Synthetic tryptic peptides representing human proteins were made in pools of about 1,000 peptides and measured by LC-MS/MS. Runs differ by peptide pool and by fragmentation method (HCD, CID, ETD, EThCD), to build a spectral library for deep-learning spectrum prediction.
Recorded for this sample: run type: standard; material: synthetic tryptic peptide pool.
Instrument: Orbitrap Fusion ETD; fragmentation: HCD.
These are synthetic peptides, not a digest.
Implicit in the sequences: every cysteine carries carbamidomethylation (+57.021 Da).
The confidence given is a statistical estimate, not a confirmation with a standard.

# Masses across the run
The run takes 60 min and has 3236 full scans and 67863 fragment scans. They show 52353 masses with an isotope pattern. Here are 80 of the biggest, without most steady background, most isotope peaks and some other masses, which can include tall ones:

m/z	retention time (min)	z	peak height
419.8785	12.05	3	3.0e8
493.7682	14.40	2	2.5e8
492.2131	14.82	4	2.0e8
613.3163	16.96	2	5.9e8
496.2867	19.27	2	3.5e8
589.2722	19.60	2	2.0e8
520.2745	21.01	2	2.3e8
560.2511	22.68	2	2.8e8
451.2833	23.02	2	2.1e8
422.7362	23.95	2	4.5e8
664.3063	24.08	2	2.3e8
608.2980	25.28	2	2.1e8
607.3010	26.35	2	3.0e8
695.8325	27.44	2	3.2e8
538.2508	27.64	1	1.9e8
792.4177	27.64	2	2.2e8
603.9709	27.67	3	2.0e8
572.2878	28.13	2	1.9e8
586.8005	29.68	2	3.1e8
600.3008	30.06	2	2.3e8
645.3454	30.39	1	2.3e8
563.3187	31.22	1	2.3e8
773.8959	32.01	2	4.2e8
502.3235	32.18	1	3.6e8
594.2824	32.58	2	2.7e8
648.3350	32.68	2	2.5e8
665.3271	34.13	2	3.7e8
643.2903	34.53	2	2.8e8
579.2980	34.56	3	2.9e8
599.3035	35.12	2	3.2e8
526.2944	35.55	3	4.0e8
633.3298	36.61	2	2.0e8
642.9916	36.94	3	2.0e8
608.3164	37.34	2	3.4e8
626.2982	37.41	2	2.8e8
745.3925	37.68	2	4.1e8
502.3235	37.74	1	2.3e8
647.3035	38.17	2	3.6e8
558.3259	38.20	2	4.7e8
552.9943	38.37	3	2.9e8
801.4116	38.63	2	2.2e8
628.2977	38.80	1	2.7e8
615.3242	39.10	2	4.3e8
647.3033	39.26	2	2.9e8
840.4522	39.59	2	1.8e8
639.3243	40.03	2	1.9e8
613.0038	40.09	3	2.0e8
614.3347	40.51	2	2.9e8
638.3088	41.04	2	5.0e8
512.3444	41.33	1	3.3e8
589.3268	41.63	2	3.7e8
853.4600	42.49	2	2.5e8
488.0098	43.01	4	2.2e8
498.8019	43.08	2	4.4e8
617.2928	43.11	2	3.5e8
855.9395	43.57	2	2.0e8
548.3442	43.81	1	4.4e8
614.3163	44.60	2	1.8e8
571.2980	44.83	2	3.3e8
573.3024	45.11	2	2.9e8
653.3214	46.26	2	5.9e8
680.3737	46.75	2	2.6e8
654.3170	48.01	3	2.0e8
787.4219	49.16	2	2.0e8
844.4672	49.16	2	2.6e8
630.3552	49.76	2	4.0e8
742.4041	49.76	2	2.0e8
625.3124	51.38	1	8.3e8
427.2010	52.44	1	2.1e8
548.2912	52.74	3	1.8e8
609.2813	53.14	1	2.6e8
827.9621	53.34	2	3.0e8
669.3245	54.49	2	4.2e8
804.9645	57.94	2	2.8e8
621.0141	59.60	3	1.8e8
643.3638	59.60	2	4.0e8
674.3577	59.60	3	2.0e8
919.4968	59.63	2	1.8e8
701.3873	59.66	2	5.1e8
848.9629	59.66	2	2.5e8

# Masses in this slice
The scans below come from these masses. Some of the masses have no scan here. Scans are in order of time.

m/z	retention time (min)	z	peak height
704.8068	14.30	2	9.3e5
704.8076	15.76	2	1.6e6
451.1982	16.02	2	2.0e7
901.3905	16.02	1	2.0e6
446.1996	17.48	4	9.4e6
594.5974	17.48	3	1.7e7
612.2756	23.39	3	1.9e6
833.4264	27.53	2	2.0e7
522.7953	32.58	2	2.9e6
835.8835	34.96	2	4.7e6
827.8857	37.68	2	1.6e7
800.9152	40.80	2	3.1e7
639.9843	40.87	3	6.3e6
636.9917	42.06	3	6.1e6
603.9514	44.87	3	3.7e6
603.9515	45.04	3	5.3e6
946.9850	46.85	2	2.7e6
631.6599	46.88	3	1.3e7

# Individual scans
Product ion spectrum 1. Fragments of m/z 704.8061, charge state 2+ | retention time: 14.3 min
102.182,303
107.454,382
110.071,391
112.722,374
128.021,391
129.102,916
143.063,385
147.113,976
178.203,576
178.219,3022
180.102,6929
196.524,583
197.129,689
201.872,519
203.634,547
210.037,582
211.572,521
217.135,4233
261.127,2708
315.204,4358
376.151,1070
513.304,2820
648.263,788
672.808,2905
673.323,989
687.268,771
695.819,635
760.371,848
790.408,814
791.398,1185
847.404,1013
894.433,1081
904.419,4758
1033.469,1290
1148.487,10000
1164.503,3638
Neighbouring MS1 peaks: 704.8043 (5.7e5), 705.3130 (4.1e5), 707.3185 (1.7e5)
Peak labels: y1 = 147.113 | y3 = 315.204 | y5 = 513.304 | y6 = 673.323 | y7 = 760.371 | y8 = 847.404 | y9 = 904.419 | y10 = 1033.469 | y11 = 1148.487 | b2 = 261.127 | b3 = 376.151 | y1-H2O = 129.102 | b2-CH4SO = 197.129 | p-CH4SO^2 = 672.808
Best candidate: M(+15.99)LDEGSSCPTPAK (prob. 99%)

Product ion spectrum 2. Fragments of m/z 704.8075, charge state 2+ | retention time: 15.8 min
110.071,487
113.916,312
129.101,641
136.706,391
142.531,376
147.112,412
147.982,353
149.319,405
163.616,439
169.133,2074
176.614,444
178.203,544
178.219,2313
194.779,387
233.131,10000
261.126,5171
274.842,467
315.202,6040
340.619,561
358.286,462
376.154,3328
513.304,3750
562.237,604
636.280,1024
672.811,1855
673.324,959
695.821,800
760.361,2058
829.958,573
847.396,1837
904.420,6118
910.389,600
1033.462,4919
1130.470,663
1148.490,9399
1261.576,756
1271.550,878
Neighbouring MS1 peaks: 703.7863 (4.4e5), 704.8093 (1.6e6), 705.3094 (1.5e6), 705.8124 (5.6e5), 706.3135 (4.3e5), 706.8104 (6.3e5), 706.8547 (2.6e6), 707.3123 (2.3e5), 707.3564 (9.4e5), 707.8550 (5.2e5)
The same precursor as scan 1. The peaks in common include that scan's y3, y5, y6, y7, y8, y9, y10 and y11.
Peak labels: y1 = 147.112 | y3 = 315.202 | y5 = 513.304 | y6 = 673.324 | y7 = 760.361 | y8 = 847.396 | y9 = 904.420 | y10 = 1033.462 | y11 = 1148.490 | y12 = 1261.576 | b2 = 261.126 | b3 = 376.154 | y1-H2O = 129.101 | y11-H2O = 1130.470 | a2 = 233.131 | p-CH4SO^2 = 672.811
Best candidate: M(+15.99)LDEGSSCPTPAK (prob. 99%)

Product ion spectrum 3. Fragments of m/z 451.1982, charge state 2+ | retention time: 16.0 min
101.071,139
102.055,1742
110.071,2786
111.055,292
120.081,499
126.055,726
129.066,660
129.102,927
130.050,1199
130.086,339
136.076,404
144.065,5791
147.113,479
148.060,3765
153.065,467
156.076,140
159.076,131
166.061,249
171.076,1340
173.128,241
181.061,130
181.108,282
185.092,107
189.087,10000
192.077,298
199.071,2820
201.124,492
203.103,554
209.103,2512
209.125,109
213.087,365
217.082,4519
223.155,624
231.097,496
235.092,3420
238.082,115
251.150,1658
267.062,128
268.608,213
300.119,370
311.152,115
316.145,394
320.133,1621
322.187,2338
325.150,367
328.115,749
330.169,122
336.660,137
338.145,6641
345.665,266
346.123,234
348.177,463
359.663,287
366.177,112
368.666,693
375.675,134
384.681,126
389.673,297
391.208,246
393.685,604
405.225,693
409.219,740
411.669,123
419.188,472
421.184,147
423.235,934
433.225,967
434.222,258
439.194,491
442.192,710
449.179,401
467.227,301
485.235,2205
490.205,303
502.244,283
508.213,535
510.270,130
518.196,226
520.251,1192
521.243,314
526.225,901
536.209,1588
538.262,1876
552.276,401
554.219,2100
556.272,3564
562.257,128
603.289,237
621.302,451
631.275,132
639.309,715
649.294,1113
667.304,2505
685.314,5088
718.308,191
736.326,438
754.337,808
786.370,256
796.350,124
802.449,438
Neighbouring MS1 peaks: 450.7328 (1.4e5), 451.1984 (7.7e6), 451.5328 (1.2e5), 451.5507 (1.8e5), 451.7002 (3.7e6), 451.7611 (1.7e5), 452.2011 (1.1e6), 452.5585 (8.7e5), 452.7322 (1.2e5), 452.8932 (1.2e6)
Peak labels: y1 = 148.060 | y2 = 235.092 | y3 = 348.177 | y4 = 485.235 | y5 = 556.272 | y6 = 685.314 | y7 = 786.370 | y7^2 = 393.685 | b2 = 217.082 | b3 = 346.123 | b5 = 554.219 | b6 = 667.304 | b7 = 754.337 | y1-H2O = 130.050 | y3-H2O = 330.169 | y4-H2O = 467.227 | y5-H2O = 538.262 | y7-H2O^2 = 384.681 | b2-H2O = 199.071 | b3-H2O = 328.115 | b5-H2O = 536.209 | b5-H2O^2 = 268.608 | b6-H2O = 649.294 | b6-H2O^2 = 325.150 | b7-H2O = 736.326 | b7-H2O^2 = 368.666 | a2 = 189.087 | a5 = 526.225 | a6 = 639.309 | p-H2O^2 = 442.192 | int IS-CO = 173.128 | int AH-CO = 181.108 | int IS = 201.124 | int TE-CO = 203.103 | int AH = 209.103 | int TE-H2O = 213.087 | int HI-CO = 223.155 | int TE = 231.097 | int HI = 251.150 | int EAH-H2O = 320.133 | int AHI = 322.187 | int EAH = 338.145 | int AHIS = 409.219 | int TEAH = 439.194 | imm E = 102.055 | imm H = 110.071
Best candidate: DTEAHISE (prob. 99%)

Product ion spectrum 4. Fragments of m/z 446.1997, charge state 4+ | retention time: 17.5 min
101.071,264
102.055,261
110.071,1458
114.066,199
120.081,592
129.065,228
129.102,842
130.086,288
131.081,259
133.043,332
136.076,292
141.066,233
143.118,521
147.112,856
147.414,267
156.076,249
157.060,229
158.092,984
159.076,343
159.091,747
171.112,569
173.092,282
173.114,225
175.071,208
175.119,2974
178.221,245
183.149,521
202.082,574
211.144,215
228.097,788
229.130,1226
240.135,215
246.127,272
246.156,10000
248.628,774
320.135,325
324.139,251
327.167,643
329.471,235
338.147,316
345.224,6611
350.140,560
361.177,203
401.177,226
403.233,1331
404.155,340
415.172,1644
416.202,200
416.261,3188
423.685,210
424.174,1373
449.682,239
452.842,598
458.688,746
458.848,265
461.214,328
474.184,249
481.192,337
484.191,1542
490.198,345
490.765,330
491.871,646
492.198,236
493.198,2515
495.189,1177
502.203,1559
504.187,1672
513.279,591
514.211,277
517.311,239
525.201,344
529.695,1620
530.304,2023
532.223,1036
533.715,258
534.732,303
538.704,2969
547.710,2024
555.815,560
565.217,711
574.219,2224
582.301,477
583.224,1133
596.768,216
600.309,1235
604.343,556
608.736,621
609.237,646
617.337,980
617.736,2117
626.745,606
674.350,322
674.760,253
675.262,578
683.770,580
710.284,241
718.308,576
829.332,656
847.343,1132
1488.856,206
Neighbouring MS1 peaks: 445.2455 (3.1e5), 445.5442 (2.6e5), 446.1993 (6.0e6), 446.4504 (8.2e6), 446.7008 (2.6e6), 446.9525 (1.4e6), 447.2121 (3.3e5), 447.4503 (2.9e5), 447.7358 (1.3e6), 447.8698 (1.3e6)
Peak labels: y1 = 175.119 | y2 = 246.156 | y3 = 345.224 | y3^2 = 173.114 | y4 = 416.261 | y5 = 530.304 | y6 = 617.337 | b3 = 338.147 | b5 = 532.223 | b6 = 718.308 | b7 = 847.343 | b7^2 = 424.174 | b8^2 = 504.187 | b9^2 = 547.710 | b10^2 = 583.224 | b11^2 = 626.745 | b12^2 = 683.770 | y1-NH3 = 158.092 | y2-NH3 = 229.130 | y5-NH3 = 513.279 | y6-NH3 = 600.309 | b3-H2O = 320.135 | b5-H2O = 514.211 | b7-H2O = 829.332 | b7-H2O^2 = 415.172 | b8-H2O^2 = 495.189 | b9-H2O^2 = 538.704 | b10-H2O^2 = 574.219 | b11-H2O^2 = 617.736 | b12-H2O^2 = 674.760 | b12-NH3^2 = 675.262 | b13-H2O^2 = 710.284 | a1 = 102.055 | a2 = 173.092 | int SA-CO = 131.081 | int SA-H2O = 141.066 | int AV-CO = 143.118 | int SA = 159.076 | int AV = 171.112 | int SN = 202.082 | int HW = 324.139 | imm H = 110.071 | imm C(cam) = 133.043 | imm W = 159.091
Best candidate: EAHGHWECSASNAVAR (prob. 99%)

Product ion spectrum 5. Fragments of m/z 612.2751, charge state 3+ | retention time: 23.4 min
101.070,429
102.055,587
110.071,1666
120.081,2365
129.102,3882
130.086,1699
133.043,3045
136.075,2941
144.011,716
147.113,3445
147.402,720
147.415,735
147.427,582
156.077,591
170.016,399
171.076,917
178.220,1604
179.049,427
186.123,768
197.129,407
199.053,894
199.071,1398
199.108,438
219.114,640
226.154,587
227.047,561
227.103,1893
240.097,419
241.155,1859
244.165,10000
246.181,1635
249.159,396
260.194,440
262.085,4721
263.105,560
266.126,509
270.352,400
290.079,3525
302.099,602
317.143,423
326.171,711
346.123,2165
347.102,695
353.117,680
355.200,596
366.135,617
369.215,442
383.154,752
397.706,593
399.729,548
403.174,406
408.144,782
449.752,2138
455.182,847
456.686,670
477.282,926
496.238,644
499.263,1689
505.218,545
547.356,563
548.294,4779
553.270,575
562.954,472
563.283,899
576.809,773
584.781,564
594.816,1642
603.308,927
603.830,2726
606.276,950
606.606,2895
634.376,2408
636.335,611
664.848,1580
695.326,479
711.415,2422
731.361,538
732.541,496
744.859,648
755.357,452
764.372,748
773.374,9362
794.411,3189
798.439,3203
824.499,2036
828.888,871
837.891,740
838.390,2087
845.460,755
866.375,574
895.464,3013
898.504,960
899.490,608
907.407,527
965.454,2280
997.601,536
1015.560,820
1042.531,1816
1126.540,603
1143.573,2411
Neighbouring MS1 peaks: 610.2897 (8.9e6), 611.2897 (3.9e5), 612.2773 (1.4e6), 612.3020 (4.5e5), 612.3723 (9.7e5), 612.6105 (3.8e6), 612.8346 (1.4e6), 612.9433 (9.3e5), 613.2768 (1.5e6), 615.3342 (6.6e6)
Peak labels: y1 = 147.113 | y2 = 246.181 | y5 = 547.356 | y6 = 634.376 | y7 = 794.411 | y7^2 = 397.706 | y8 = 895.464 | y9 = 1042.531 | y10 = 1143.573 | y11^2 = 636.335 | y12^2 = 664.848 | y13^2 = 744.859 | y14^2 = 773.374 | y15^2 = 837.891 | b2 = 290.079 | b3 = 347.102 | y1-H2O = 129.102 | y1-NH3 = 130.086 | y10-NH3 = 1126.540 | y10-H2O^2 = 563.283 | y14-H2O^2 = 764.372 | y15-H2O^2 = 828.888 | a1 = 133.043 | a2 = 262.085 | p-H2O^3 = 606.276 | p-NH3^3 = 606.606 | int GCGK = 403.174 | imm E = 102.055 | imm F = 120.081
Best candidate: CEGCGKTFTCSSTLVK (prob. 99%)

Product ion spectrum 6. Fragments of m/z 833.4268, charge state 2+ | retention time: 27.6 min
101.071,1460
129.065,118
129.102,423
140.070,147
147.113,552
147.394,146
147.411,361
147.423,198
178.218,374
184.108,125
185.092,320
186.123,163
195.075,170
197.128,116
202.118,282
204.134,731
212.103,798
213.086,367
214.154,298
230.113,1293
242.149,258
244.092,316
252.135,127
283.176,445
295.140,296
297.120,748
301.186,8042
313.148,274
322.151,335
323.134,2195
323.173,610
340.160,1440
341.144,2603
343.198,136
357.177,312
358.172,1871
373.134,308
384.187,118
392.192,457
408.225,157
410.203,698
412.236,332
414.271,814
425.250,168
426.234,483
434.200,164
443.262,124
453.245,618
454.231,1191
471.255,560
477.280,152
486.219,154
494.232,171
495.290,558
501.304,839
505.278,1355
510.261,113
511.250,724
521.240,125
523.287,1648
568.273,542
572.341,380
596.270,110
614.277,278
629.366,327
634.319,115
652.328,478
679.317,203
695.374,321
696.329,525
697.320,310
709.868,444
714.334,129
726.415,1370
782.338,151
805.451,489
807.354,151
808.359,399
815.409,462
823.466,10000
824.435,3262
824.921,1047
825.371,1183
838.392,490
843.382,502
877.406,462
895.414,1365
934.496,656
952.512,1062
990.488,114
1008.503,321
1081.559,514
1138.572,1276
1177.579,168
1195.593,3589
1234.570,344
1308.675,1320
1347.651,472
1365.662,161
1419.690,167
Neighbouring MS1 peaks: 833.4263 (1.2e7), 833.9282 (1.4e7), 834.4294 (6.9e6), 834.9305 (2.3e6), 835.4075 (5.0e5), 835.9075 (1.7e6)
Peak labels: y1 = 147.113 | y2 = 204.134 | y3 = 301.186 | y4 = 414.271 | y5 = 501.304 | y6 = 572.341 | y7 = 629.366 | y8 = 726.415 | y9 = 823.466 | y9^2 = 412.236 | y10 = 952.512 | y11 = 1081.559 | y12 = 1138.572 | y13 = 1195.593 | y14 = 1308.675 | b2 = 230.113 | b3 = 358.172 | b4 = 471.255 | b7 = 714.334 | b8 = 843.382 | b14 = 1365.662 | y1-H2O = 129.102 | y2-H2O = 186.123 | y3-H2O = 283.176 | y9-H2O = 805.451 | y10-H2O = 934.496 | y13-H2O = 1177.579 | y15-H2O^2 = 709.868 | b2-H2O = 212.103 | b2-NH3 = 213.086 | b3-H2O = 340.160 | b3-NH3 = 341.144 | b4-H2O = 453.245 | b4-NH3 = 454.231 | b5-H2O = 510.261 | b5-NH3 = 511.250 | b6-NH3 = 568.273 | b7-H2O = 696.329 | b7-NH3 = 697.320 | b8-H2O = 825.371 | b13-H2O = 1234.570 | b14-H2O = 1347.651 | a1 = 101.071 | a2 = 202.118 | a4 = 443.262 | int GA = 129.065 | int QL-CO = 214.154 | int QL = 242.149 | int GGE = 244.092 | int PPG = 252.135 | int PGAS = 313.148 | int PPGA = 323.173 | int TQL = 343.198 | int LGGE = 357.177 | int GGEE = 373.134 | int PPGAS = 410.203 | int PGASL = 426.234 | int PPGASL = 523.287
Best candidate: QTQLGGEEPPGASLPGK (prob. 99%)

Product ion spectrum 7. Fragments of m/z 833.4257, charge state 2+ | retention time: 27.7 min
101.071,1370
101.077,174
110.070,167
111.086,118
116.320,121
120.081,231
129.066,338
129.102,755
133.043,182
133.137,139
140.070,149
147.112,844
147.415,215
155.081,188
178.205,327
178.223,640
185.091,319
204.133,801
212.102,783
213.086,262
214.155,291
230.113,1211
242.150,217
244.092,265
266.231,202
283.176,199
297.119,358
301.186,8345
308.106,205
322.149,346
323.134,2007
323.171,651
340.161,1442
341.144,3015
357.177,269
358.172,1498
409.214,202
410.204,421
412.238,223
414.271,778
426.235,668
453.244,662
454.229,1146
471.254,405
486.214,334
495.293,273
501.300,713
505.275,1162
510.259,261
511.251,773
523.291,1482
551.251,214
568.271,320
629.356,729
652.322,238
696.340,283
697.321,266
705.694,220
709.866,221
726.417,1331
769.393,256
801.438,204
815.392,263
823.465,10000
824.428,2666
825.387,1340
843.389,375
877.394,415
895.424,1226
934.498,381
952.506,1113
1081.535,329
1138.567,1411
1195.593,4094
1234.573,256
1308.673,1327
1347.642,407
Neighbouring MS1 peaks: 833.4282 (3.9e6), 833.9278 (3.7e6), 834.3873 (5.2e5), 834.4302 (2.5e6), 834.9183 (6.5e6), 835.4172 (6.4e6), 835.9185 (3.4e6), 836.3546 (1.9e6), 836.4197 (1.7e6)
Same precursor as scan 6 and at about the same time. The peaks in common include scan 6's y8, y9, y9^2, y10, y11, y12, y13 and y14.
Peak labels: y1 = 147.112 | y2 = 204.133 | y3 = 301.186 | y4 = 414.271 | y5 = 501.300 | y7 = 629.356 | y8 = 726.417 | y9 = 823.465 | y9^2 = 412.238 | y10 = 952.506 | y11 = 1081.535 | y12 = 1138.567 | y13 = 1195.593 | y14 = 1308.673 | y16^2 = 769.393 | b2 = 230.113 | b3 = 358.172 | b4 = 471.254 | b8 = 843.389 | y1-H2O = 129.102 | y3-H2O = 283.176 | y10-H2O = 934.498 | y15-H2O^2 = 709.866 | b2-H2O = 212.102 | b2-NH3 = 213.086 | b3-H2O = 340.161 | b3-NH3 = 341.144 | b4-H2O = 453.244 | b4-NH3 = 454.229 | b5-H2O = 510.259 | b5-NH3 = 511.251 | b6-NH3 = 568.271 | b7-NH3 = 697.321 | b13-H2O = 1234.573 | b14-H2O = 1347.642 | a1 = 101.071 | a8 = 815.392 | p-H2O^2 = 824.428 | int GA = 129.066 | int PG = 155.081 | int QL-CO = 214.155 | int QL = 242.150 | int GGE = 244.092 | int PPGA = 323.171 | int LGGE = 357.177 | int PPGAS = 410.204 | int PGASL = 426.235 | int PPGASL = 523.291
Best candidate: QTQLGGEEPPGASLPGK (prob. 99%)

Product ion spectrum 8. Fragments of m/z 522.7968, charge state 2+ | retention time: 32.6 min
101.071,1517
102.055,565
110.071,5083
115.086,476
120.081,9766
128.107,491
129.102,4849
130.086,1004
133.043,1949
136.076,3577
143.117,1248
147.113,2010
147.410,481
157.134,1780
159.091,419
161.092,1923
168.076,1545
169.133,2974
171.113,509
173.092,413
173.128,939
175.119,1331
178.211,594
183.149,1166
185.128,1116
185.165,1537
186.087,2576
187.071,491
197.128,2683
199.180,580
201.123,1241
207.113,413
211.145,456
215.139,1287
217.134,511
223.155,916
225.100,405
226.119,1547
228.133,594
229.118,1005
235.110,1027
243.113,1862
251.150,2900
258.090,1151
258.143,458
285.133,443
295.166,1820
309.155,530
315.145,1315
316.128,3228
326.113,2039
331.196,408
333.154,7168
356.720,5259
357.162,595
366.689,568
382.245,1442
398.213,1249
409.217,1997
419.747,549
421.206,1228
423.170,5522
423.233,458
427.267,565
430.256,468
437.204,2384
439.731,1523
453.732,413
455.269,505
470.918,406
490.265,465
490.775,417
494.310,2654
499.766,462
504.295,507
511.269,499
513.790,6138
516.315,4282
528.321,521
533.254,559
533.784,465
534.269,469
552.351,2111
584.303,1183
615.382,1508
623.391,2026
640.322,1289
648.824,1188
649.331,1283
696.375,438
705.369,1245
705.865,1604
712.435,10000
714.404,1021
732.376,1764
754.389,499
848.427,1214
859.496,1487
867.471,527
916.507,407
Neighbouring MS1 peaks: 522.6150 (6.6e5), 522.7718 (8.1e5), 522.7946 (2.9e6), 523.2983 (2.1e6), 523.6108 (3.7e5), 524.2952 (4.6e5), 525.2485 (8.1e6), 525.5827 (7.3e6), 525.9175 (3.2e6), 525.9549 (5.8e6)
Peak labels: y2 = 161.092 | y4 = 331.196 | y6 = 516.315 | y7 = 615.382 | y8 = 712.435 | y8^2 = 356.720 | y9 = 859.496 | y9^2 = 430.256 | b2 = 186.087 | b3 = 333.154 | b7 = 714.404 | b2-H2O = 168.076 | b3-H2O = 315.145 | b3-NH3 = 316.128 | b5-H2O = 511.269 | b7-H2O = 696.375 | b8-NH3 = 754.389 | b9-NH3 = 867.471 | a1 = 101.071 | p-H2O^2 = 513.790 | int PVGK = 382.245 | int PVGKGL = 552.351 | imm F = 120.081
Best candidate: QGFPVGKGLAA (prob. 99%)

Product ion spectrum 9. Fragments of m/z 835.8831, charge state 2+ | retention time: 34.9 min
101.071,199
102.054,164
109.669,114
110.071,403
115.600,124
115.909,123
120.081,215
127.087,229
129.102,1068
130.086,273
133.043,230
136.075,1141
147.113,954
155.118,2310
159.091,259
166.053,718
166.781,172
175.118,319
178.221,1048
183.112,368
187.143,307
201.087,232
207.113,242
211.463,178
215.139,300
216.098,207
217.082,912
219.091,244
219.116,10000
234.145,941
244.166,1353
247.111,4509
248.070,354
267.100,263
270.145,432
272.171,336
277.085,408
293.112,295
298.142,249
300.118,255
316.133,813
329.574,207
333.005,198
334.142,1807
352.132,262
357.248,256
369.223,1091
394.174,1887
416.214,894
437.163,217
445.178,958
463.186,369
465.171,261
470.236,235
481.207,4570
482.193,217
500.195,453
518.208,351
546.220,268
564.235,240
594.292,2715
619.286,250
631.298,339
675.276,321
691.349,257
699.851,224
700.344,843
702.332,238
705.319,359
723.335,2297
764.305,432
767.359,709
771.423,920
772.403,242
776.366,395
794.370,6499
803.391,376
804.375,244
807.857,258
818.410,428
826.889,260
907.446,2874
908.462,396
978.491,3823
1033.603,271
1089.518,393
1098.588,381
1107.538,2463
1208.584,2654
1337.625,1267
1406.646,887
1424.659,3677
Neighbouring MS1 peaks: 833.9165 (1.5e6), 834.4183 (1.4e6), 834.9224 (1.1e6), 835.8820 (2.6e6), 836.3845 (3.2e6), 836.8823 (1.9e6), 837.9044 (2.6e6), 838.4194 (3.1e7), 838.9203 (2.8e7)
Peak labels: y1 = 147.113 | y2 = 234.145 | y3 = 394.174 | y4 = 481.207 | y5 = 594.292 | y6 = 723.335 | y7 = 794.370 | y8 = 907.446 | y9 = 978.491 | y10 = 1107.538 | y11 = 1208.584 | y12 = 1337.625 | y13 = 1424.659 | b2 = 247.111 | b3 = 334.142 | b4 = 463.186 | b5 = 564.235 | b7 = 764.305 | y1-H2O = 129.102 | y1-NH3 = 130.086 | y6-H2O = 705.319 | y7-H2O = 776.366 | y10-H2O = 1089.518 | y13-H2O = 1406.646 | b2-CH4SO = 183.112 | b3-CH4SO = 270.145 | b3-H2O = 316.133 | b4-H2O = 445.178 | b5-H2O = 546.220 | a2 = 219.116 | p-H2O^2 = 826.889 | int EA = 201.087 | int SE = 217.082 | int SC = 248.070 | imm E = 102.054 | imm C(cam) = 133.043 | y8 M+1 = 908.462
Best candidate: M(+15.99)VSETEAIAELSCSK (prob. 99%)

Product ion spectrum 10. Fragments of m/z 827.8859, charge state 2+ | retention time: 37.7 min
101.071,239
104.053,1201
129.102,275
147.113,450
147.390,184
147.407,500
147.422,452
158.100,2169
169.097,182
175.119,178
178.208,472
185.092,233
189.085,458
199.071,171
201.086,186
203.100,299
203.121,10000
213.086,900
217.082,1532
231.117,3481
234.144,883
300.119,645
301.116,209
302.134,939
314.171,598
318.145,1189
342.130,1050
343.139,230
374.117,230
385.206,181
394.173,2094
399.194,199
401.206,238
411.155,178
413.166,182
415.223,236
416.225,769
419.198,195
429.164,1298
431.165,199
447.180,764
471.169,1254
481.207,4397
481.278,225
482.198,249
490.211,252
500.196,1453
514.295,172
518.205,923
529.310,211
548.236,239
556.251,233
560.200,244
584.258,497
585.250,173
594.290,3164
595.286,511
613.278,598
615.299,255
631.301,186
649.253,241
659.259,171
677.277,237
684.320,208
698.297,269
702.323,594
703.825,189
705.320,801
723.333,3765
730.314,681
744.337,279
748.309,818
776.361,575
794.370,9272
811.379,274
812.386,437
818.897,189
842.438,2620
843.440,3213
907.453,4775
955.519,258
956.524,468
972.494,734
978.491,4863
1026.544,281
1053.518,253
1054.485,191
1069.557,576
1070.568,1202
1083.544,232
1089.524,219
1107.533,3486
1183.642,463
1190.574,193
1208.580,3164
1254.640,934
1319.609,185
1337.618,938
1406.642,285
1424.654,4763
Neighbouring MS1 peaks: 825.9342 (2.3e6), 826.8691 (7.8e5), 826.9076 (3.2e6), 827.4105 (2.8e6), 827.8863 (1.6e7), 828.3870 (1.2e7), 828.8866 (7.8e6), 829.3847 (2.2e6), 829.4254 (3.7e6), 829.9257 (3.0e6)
Compared with scan 9, the neutral mass is about 15.99 Da lighter. The peaks in common include scan 9's y6, y7, y8, y9, y10, y11, y12 and y13. Shifted by that mass: that scan's b2 to 231.117, b3 to 318.145, b5 to 548.236.
Peak labels: y1 = 147.113 | y2 = 234.144 | y3 = 394.173 | y4 = 481.207 | y5 = 594.290 | y6 = 723.333 | y7 = 794.370 | y8 = 907.453 | y9 = 978.491 | y10 = 1107.533 | y11 = 1208.580 | y12 = 1337.618 | y13 = 1424.654 | b2 = 231.117 | b3 = 318.145 | b5 = 548.236 | b6 = 677.277 | y1-H2O = 129.102 | y6-H2O = 705.320 | y7-H2O = 776.361 | y10-H2O = 1089.524 | y11-H2O = 1190.574 | y12-H2O = 1319.609 | y13-H2O = 1406.642 | y13-H2O^2 = 703.825 | a2 = 203.121 | int SE-CO = 189.085 | int SE-H2O = 199.071 | int EA = 201.086 | int SE = 217.082 | int TEA = 302.134 | int EAI = 314.171 | int EAIA = 385.206 | int AELS = 401.206 | int TEAI = 415.223 | imm M = 104.053 | y5 M+1 = 595.286
Best candidate: MVSETEAIAELSCSK (prob. 99%)

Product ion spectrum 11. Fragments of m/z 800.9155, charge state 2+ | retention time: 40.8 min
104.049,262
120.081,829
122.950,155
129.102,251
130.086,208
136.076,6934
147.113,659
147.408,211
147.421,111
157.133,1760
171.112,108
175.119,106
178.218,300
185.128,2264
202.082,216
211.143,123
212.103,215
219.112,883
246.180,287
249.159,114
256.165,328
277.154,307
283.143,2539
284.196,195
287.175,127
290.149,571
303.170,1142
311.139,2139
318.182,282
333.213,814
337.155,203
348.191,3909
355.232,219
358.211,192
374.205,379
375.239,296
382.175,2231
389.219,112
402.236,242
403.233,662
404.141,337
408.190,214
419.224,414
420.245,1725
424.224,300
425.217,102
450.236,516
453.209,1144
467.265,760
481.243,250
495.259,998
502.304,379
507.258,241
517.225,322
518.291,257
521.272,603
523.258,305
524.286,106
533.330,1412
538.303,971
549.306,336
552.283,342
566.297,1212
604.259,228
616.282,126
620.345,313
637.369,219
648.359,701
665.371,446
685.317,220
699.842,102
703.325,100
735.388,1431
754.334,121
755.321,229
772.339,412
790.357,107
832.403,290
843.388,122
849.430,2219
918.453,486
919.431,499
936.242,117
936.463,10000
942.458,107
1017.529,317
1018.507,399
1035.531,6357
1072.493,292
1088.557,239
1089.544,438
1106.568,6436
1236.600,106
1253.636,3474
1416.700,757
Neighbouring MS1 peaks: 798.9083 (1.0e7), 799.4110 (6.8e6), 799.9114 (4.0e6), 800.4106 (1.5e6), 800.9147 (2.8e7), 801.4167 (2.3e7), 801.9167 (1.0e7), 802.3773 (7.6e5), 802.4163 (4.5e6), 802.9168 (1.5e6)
Peak labels: y1 = 147.113 | y2 = 246.180 | y3 = 333.213 | y4 = 420.245 | y5 = 533.330 | y6 = 648.359 | y7 = 735.388 | y8 = 849.430 | y8^2 = 425.217 | y9 = 936.463 | y10 = 1035.531 | y11 = 1106.568 | y12 = 1253.636 | y13 = 1416.700 | b2 = 185.128 | b3 = 348.191 | b4 = 495.259 | b5 = 566.297 | b6 = 665.371 | y1-H2O = 129.102 | y1-NH3 = 130.086 | y4-H2O = 402.236 | y8-NH3 = 832.403 | y9-H2O = 918.453 | y9-NH3 = 919.431 | y10-H2O = 1017.529 | y10-NH3 = 1018.507 | y11-H2O = 1088.557 | y11-NH3 = 1089.544 | y12-NH3 = 1236.600 | y13-H2O^2 = 699.842 | a2 = 157.133 | a4 = 467.265 | a5 = 538.303 | a6 = 637.369 | int AV = 171.112 | int SN = 202.082 | int FA = 219.112 | int LY-CO = 249.159 | int LY = 277.154 | int YF-CO = 283.143 | int YF = 311.139 | int FAV = 318.182 | int YFA = 382.175 | int SNSD = 404.141 | int LYF = 424.224 | int YFAV = 481.243 | imm F = 120.081 | imm Y = 136.076
Best candidate: ALYFAVSNSDLSSVK (prob. 99%)

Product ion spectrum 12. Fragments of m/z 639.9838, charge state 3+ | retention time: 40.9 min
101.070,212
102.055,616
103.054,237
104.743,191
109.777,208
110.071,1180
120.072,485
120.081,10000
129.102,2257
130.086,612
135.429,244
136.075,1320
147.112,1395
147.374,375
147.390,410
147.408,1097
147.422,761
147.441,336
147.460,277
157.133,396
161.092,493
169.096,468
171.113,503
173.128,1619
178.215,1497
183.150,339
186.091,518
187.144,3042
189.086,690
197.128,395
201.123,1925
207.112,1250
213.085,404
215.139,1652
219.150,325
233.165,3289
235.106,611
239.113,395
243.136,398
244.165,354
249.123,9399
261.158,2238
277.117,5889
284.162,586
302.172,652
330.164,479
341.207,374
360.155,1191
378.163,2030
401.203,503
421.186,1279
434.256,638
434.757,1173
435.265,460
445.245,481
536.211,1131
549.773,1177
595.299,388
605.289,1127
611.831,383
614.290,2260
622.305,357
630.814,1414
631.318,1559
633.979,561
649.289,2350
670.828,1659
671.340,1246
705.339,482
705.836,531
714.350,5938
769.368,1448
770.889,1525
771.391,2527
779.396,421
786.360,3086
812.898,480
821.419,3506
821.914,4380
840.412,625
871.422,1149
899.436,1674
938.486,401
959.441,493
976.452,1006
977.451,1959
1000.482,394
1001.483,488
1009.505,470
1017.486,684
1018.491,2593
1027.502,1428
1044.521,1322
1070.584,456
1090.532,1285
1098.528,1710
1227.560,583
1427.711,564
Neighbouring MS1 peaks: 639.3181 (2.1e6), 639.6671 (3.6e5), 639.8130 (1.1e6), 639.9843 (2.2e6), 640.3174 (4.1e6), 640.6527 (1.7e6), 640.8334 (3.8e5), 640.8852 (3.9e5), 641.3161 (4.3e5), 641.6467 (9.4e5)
Peak labels: y1 = 147.112 | y2 = 261.158 | y3 = 421.186 | y4 = 536.211 | y5 = 649.289 | y6 = 786.360 | y7 = 899.436 | y8 = 1027.502 | y9 = 1098.528 | y9^2 = 549.773 | y10 = 1227.560 | y10^2 = 614.290 | y11^2 = 670.828 | y12 = 1427.711 | y12^2 = 714.350 | y13^2 = 770.889 | y14^2 = 821.419 | b2 = 277.117 | b3 = 378.163 | y1-H2O = 129.102 | y1-NH3 = 130.086 | y8-H2O = 1009.505 | y10-H2O^2 = 605.289 | y12-H2O^2 = 705.339 | y12-NH3^2 = 705.836 | y14-NH3^2 = 812.898 | b3-H2O = 360.155 | b9-H2O = 1001.483 | a2 = 249.123 | p-H2O^3 = 633.979 | int LS-CO = 173.128 | int TL-CO = 187.144 | int TL-H2O = 197.128 | int LS = 201.123 | int TL = 215.139 | int LE = 243.136 | int TLS-H2O = 284.162 | int TLS = 302.172 | int SLE = 330.164 | int SLEA = 401.203 | imm Q = 101.070 | imm E = 102.055 | imm H = 110.071 | imm F = 120.081 | y11^2 M+1 = 671.340 | y13^2 M+1 = 771.391 | y14^2 M+1 = 821.914
Best candidate: FETLSLEAQLHLDCNK (prob. 99%)

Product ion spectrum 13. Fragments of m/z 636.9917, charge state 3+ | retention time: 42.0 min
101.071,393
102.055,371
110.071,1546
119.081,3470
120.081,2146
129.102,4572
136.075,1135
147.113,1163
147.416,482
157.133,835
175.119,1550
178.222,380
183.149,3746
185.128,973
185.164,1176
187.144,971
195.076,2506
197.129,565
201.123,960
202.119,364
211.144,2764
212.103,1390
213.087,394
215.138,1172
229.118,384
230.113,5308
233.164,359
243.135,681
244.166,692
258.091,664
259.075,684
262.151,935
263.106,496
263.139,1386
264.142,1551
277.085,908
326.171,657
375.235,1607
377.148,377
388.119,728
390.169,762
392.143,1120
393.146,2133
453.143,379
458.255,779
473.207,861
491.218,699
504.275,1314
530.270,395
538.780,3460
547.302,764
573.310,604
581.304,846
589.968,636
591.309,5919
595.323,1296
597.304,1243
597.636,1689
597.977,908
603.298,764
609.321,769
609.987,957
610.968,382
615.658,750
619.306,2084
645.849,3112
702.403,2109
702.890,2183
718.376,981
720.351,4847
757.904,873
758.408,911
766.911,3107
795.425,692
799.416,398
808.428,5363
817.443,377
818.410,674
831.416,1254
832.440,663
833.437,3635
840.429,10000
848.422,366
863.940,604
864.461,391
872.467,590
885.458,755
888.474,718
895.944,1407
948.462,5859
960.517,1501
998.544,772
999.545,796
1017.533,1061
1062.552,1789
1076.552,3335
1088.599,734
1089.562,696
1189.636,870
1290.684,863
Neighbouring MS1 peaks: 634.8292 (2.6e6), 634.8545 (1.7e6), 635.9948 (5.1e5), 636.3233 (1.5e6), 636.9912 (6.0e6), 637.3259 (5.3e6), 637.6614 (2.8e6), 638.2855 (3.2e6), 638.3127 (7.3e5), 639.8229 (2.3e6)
Peak labels: y1 = 175.119 | y2 = 262.151 | y3 = 375.235 | y4 = 504.275 | y5 = 591.309 | y8 = 948.462 | y11 = 1290.684 | y11^2 = 645.849 | y13^2 = 766.911 | y14^2 = 840.429 | b2 = 230.113 | b3 = 377.148 | y13-H2O^2 = 757.904 | y14-CH4SO^2 = 808.428 | y15-NH3^2 = 895.944 | b2-H2O = 212.103 | b2-NH3 = 213.087 | a2 = 202.119 | p-CH4SO^3 = 615.658 | int LT-CO = 187.144 | int LT-H2O = 197.129 | int IS = 201.123 | int LT = 215.138 | int DL = 229.118 | int EL = 243.135 | int M(+15.99)E-H2O = 259.075 | int M(+15.99)E = 277.085 | int M(+15.99)EL = 390.169 | int TIKD = 458.255 | int M(+15.99)ELT = 491.218 | imm Q = 101.071 | imm E = 102.055 | y13-H2O^2 M+1 = 758.408
Best candidate: TQM(+15.99)ELTIKDLESEISR (prob. 99%)

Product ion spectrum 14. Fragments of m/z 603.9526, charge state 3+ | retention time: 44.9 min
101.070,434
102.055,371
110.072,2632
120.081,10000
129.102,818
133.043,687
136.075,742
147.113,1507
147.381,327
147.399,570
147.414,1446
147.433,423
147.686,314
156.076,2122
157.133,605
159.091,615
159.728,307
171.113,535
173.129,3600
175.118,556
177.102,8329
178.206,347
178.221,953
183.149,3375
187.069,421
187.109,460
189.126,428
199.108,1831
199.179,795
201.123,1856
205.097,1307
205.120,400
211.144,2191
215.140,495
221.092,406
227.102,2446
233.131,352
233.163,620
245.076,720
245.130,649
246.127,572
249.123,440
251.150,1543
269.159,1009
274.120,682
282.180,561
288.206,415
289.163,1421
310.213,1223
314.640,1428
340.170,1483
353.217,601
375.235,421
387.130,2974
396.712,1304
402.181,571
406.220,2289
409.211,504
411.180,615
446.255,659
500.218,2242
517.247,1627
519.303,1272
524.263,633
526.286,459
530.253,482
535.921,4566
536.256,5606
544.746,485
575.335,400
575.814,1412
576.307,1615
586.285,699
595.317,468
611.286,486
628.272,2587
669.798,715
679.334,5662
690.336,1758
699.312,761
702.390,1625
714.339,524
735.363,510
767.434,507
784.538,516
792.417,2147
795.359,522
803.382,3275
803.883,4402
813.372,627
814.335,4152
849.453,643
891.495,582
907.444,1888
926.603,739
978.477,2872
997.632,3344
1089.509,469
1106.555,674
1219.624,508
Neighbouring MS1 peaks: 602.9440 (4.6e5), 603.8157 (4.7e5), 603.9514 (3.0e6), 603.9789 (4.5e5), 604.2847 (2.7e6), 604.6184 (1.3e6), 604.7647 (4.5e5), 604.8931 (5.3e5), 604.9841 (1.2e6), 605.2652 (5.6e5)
Peak labels: y1 = 156.076 | y2 = 269.159 | y3 = 406.220 | y4 = 519.303 | y5 = 679.334 | y5^2 = 340.170 | y6 = 792.417 | y6^2 = 396.712 | y7 = 907.444 | y8 = 978.477 | y10 = 1219.624 | y11^2 = 690.336 | y13^2 = 803.382 | y13^3 = 535.921 | b2 = 205.097 | y2-H2O = 251.150 | y9-NH3 = 1089.509 | a2 = 177.102 | int PEC = 387.130 | int CLQ = 402.181 | int CLH = 411.180 | int PECL = 500.218 | int ICLH = 524.263 | int PECLQ = 628.272 | int PECLQA = 699.312 | imm Q = 101.070 | imm E = 102.055 | imm H = 110.072 | imm F = 120.081 | imm C(cam) = 133.043 | y13^3 M+1 = 536.256 | y13^2 M+1 = 803.883
Best candidate: GFPECLQADICLHLH (prob. 99%)

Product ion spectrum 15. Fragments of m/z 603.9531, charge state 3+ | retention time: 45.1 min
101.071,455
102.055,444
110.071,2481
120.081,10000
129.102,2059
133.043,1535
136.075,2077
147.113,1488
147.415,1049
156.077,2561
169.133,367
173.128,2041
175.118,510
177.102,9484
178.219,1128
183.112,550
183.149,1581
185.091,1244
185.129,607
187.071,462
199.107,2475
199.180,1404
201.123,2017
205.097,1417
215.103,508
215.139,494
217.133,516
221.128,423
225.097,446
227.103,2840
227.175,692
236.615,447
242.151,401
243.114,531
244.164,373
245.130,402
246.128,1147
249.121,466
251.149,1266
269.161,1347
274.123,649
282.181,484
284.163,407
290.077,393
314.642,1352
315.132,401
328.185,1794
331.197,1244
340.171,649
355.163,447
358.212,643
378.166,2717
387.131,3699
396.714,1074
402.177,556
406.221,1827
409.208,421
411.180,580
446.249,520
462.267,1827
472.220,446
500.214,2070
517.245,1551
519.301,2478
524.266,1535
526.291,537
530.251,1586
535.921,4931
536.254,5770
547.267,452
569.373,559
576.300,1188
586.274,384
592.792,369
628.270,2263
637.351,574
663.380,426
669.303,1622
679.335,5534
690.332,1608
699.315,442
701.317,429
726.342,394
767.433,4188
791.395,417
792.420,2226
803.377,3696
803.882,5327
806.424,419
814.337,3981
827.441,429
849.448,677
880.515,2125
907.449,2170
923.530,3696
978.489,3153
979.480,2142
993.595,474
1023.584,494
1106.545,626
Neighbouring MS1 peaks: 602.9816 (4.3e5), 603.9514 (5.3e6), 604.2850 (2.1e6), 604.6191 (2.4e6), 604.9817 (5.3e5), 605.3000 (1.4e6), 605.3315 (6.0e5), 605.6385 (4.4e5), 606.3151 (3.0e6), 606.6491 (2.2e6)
The same precursor as scan 14 and at about the same time. The peaks in common include scan 14's y5^2, y6, y6^2, y7, y8, y11^2, y13^2 and y13^3.
Peak labels: y1 = 156.077 | y2 = 269.161 | y3 = 406.221 | y4 = 519.301 | y5 = 679.335 | y5^2 = 340.171 | y6 = 792.420 | y6^2 = 396.714 | y7 = 907.449 | y8 = 978.489 | y9 = 1106.545 | y11^2 = 690.332 | y13^2 = 803.377 | y13^3 = 535.921 | b2 = 205.097 | y2-H2O = 251.149 | a2 = 177.102 | int QAD = 315.132 | int PEC = 387.131 | int CLQ = 402.177 | int CLH = 411.180 | int PECL = 500.214 | int ICLH = 524.266 | int PECLQ = 628.270 | int PECLQA = 699.315 | imm Q = 101.071 | imm E = 102.055 | imm H = 110.071 | imm F = 120.081 | imm C(cam) = 133.043 | y13^3 M+1 = 536.254 | y13^2 M+1 = 803.882 | y8 M+1 = 979.480
Best candidate: GFPECLQADICLHLH (prob. 99%)

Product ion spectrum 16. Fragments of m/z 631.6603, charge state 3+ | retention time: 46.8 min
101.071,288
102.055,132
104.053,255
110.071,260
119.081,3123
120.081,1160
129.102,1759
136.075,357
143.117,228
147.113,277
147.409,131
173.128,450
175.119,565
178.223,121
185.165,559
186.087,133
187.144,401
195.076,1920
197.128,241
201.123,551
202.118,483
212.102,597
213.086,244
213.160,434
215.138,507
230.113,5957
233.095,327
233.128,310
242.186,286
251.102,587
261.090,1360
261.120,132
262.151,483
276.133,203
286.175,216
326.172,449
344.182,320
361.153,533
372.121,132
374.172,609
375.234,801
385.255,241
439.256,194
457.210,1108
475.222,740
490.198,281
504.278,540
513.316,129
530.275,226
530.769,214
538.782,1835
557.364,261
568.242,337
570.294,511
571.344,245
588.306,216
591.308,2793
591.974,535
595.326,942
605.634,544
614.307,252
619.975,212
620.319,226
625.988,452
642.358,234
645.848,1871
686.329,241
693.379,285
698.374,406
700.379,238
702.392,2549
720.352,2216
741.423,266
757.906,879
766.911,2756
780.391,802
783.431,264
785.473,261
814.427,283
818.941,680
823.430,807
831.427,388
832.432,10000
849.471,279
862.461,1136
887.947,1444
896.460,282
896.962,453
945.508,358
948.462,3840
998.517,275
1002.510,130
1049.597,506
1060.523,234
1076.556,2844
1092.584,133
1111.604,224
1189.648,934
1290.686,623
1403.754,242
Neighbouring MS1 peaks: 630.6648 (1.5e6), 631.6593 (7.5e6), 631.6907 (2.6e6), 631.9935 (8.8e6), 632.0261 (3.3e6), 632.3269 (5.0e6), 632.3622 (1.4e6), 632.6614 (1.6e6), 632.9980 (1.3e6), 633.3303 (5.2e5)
Against scan 13, this peptide measures about 15.99 Da lighter. Shared peaks include scan 13's y2, y3, y4, y5, y8, y11, y11^2 and y13^2. Moved by the same mass, divided by the ion's charge: scan 13's b3 to 361.153, y14^2 to 832.432.
Peak labels: y1 = 175.119 | y2 = 262.151 | y3 = 375.234 | y4 = 504.278 | y5 = 591.308 | y6 = 720.352 | y8 = 948.462 | y9 = 1076.556 | y9^2 = 538.782 | y10 = 1189.648 | y10^2 = 595.326 | y11 = 1290.686 | y11^2 = 645.848 | y12^2 = 702.392 | y13^2 = 766.911 | y14^2 = 832.432 | y15^2 = 896.460 | b2 = 230.113 | b3 = 361.153 | b4 = 490.198 | b8 = 945.508 | b9 = 1060.523 | b9^2 = 530.769 | y12-H2O^2 = 693.379 | y13-H2O^2 = 757.906 | y14-H2O^2 = 823.430 | y15-NH3^2 = 887.947 | b2-H2O = 212.102 | b2-NH3 = 213.086 | a2 = 202.118 | p-NH3^3 = 625.988 | int IS-CO = 173.128 | int LT-CO = 187.144 | int LT-H2O = 197.128 | int IS = 201.123 | int LT = 215.138 | int ME-CO = 233.095 | int IK = 242.186 | int ME = 261.090 | int ELT-H2O = 326.172 | int ELT = 344.182 | int MEL = 374.172 | int MELT = 475.222 | imm Q = 101.071 | imm E = 102.055 | imm M = 104.053 | y15^2 M+1 = 896.962
Best candidate: TQMELTIKDLESEISR (prob. 99%)

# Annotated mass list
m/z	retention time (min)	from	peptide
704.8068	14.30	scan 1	M(+15.99)LDEGSSCPTPAK
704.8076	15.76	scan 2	M(+15.99)LDEGSSCPTPAK
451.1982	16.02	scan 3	DTEAHISE
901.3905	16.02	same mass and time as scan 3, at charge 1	DTEAHISE
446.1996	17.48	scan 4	EAHGHWECSASNAVAR
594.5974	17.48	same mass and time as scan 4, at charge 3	EAHGHWECSASNAVAR
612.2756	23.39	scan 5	CEGCGKTFTCSSTLVK
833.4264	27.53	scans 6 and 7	QTQLGGEEPPGASLPGK
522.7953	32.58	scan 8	QGFPVGKGLAA
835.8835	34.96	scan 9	M(+15.99)VSETEAIAELSCSK
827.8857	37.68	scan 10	MVSETEAIAELSCSK
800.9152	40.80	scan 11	ALYFAVSNSDLSSVK
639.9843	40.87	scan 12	FETLSLEAQLHLDCNK
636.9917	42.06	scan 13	TQM(+15.99)ELTIKDLESEISR
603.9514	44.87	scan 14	GFPECLQADICLHLH
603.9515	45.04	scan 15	GFPECLQADICLHLH
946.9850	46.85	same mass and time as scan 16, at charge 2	TQMELTIKDLESEISR
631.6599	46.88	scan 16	TQMELTIKDLESEISR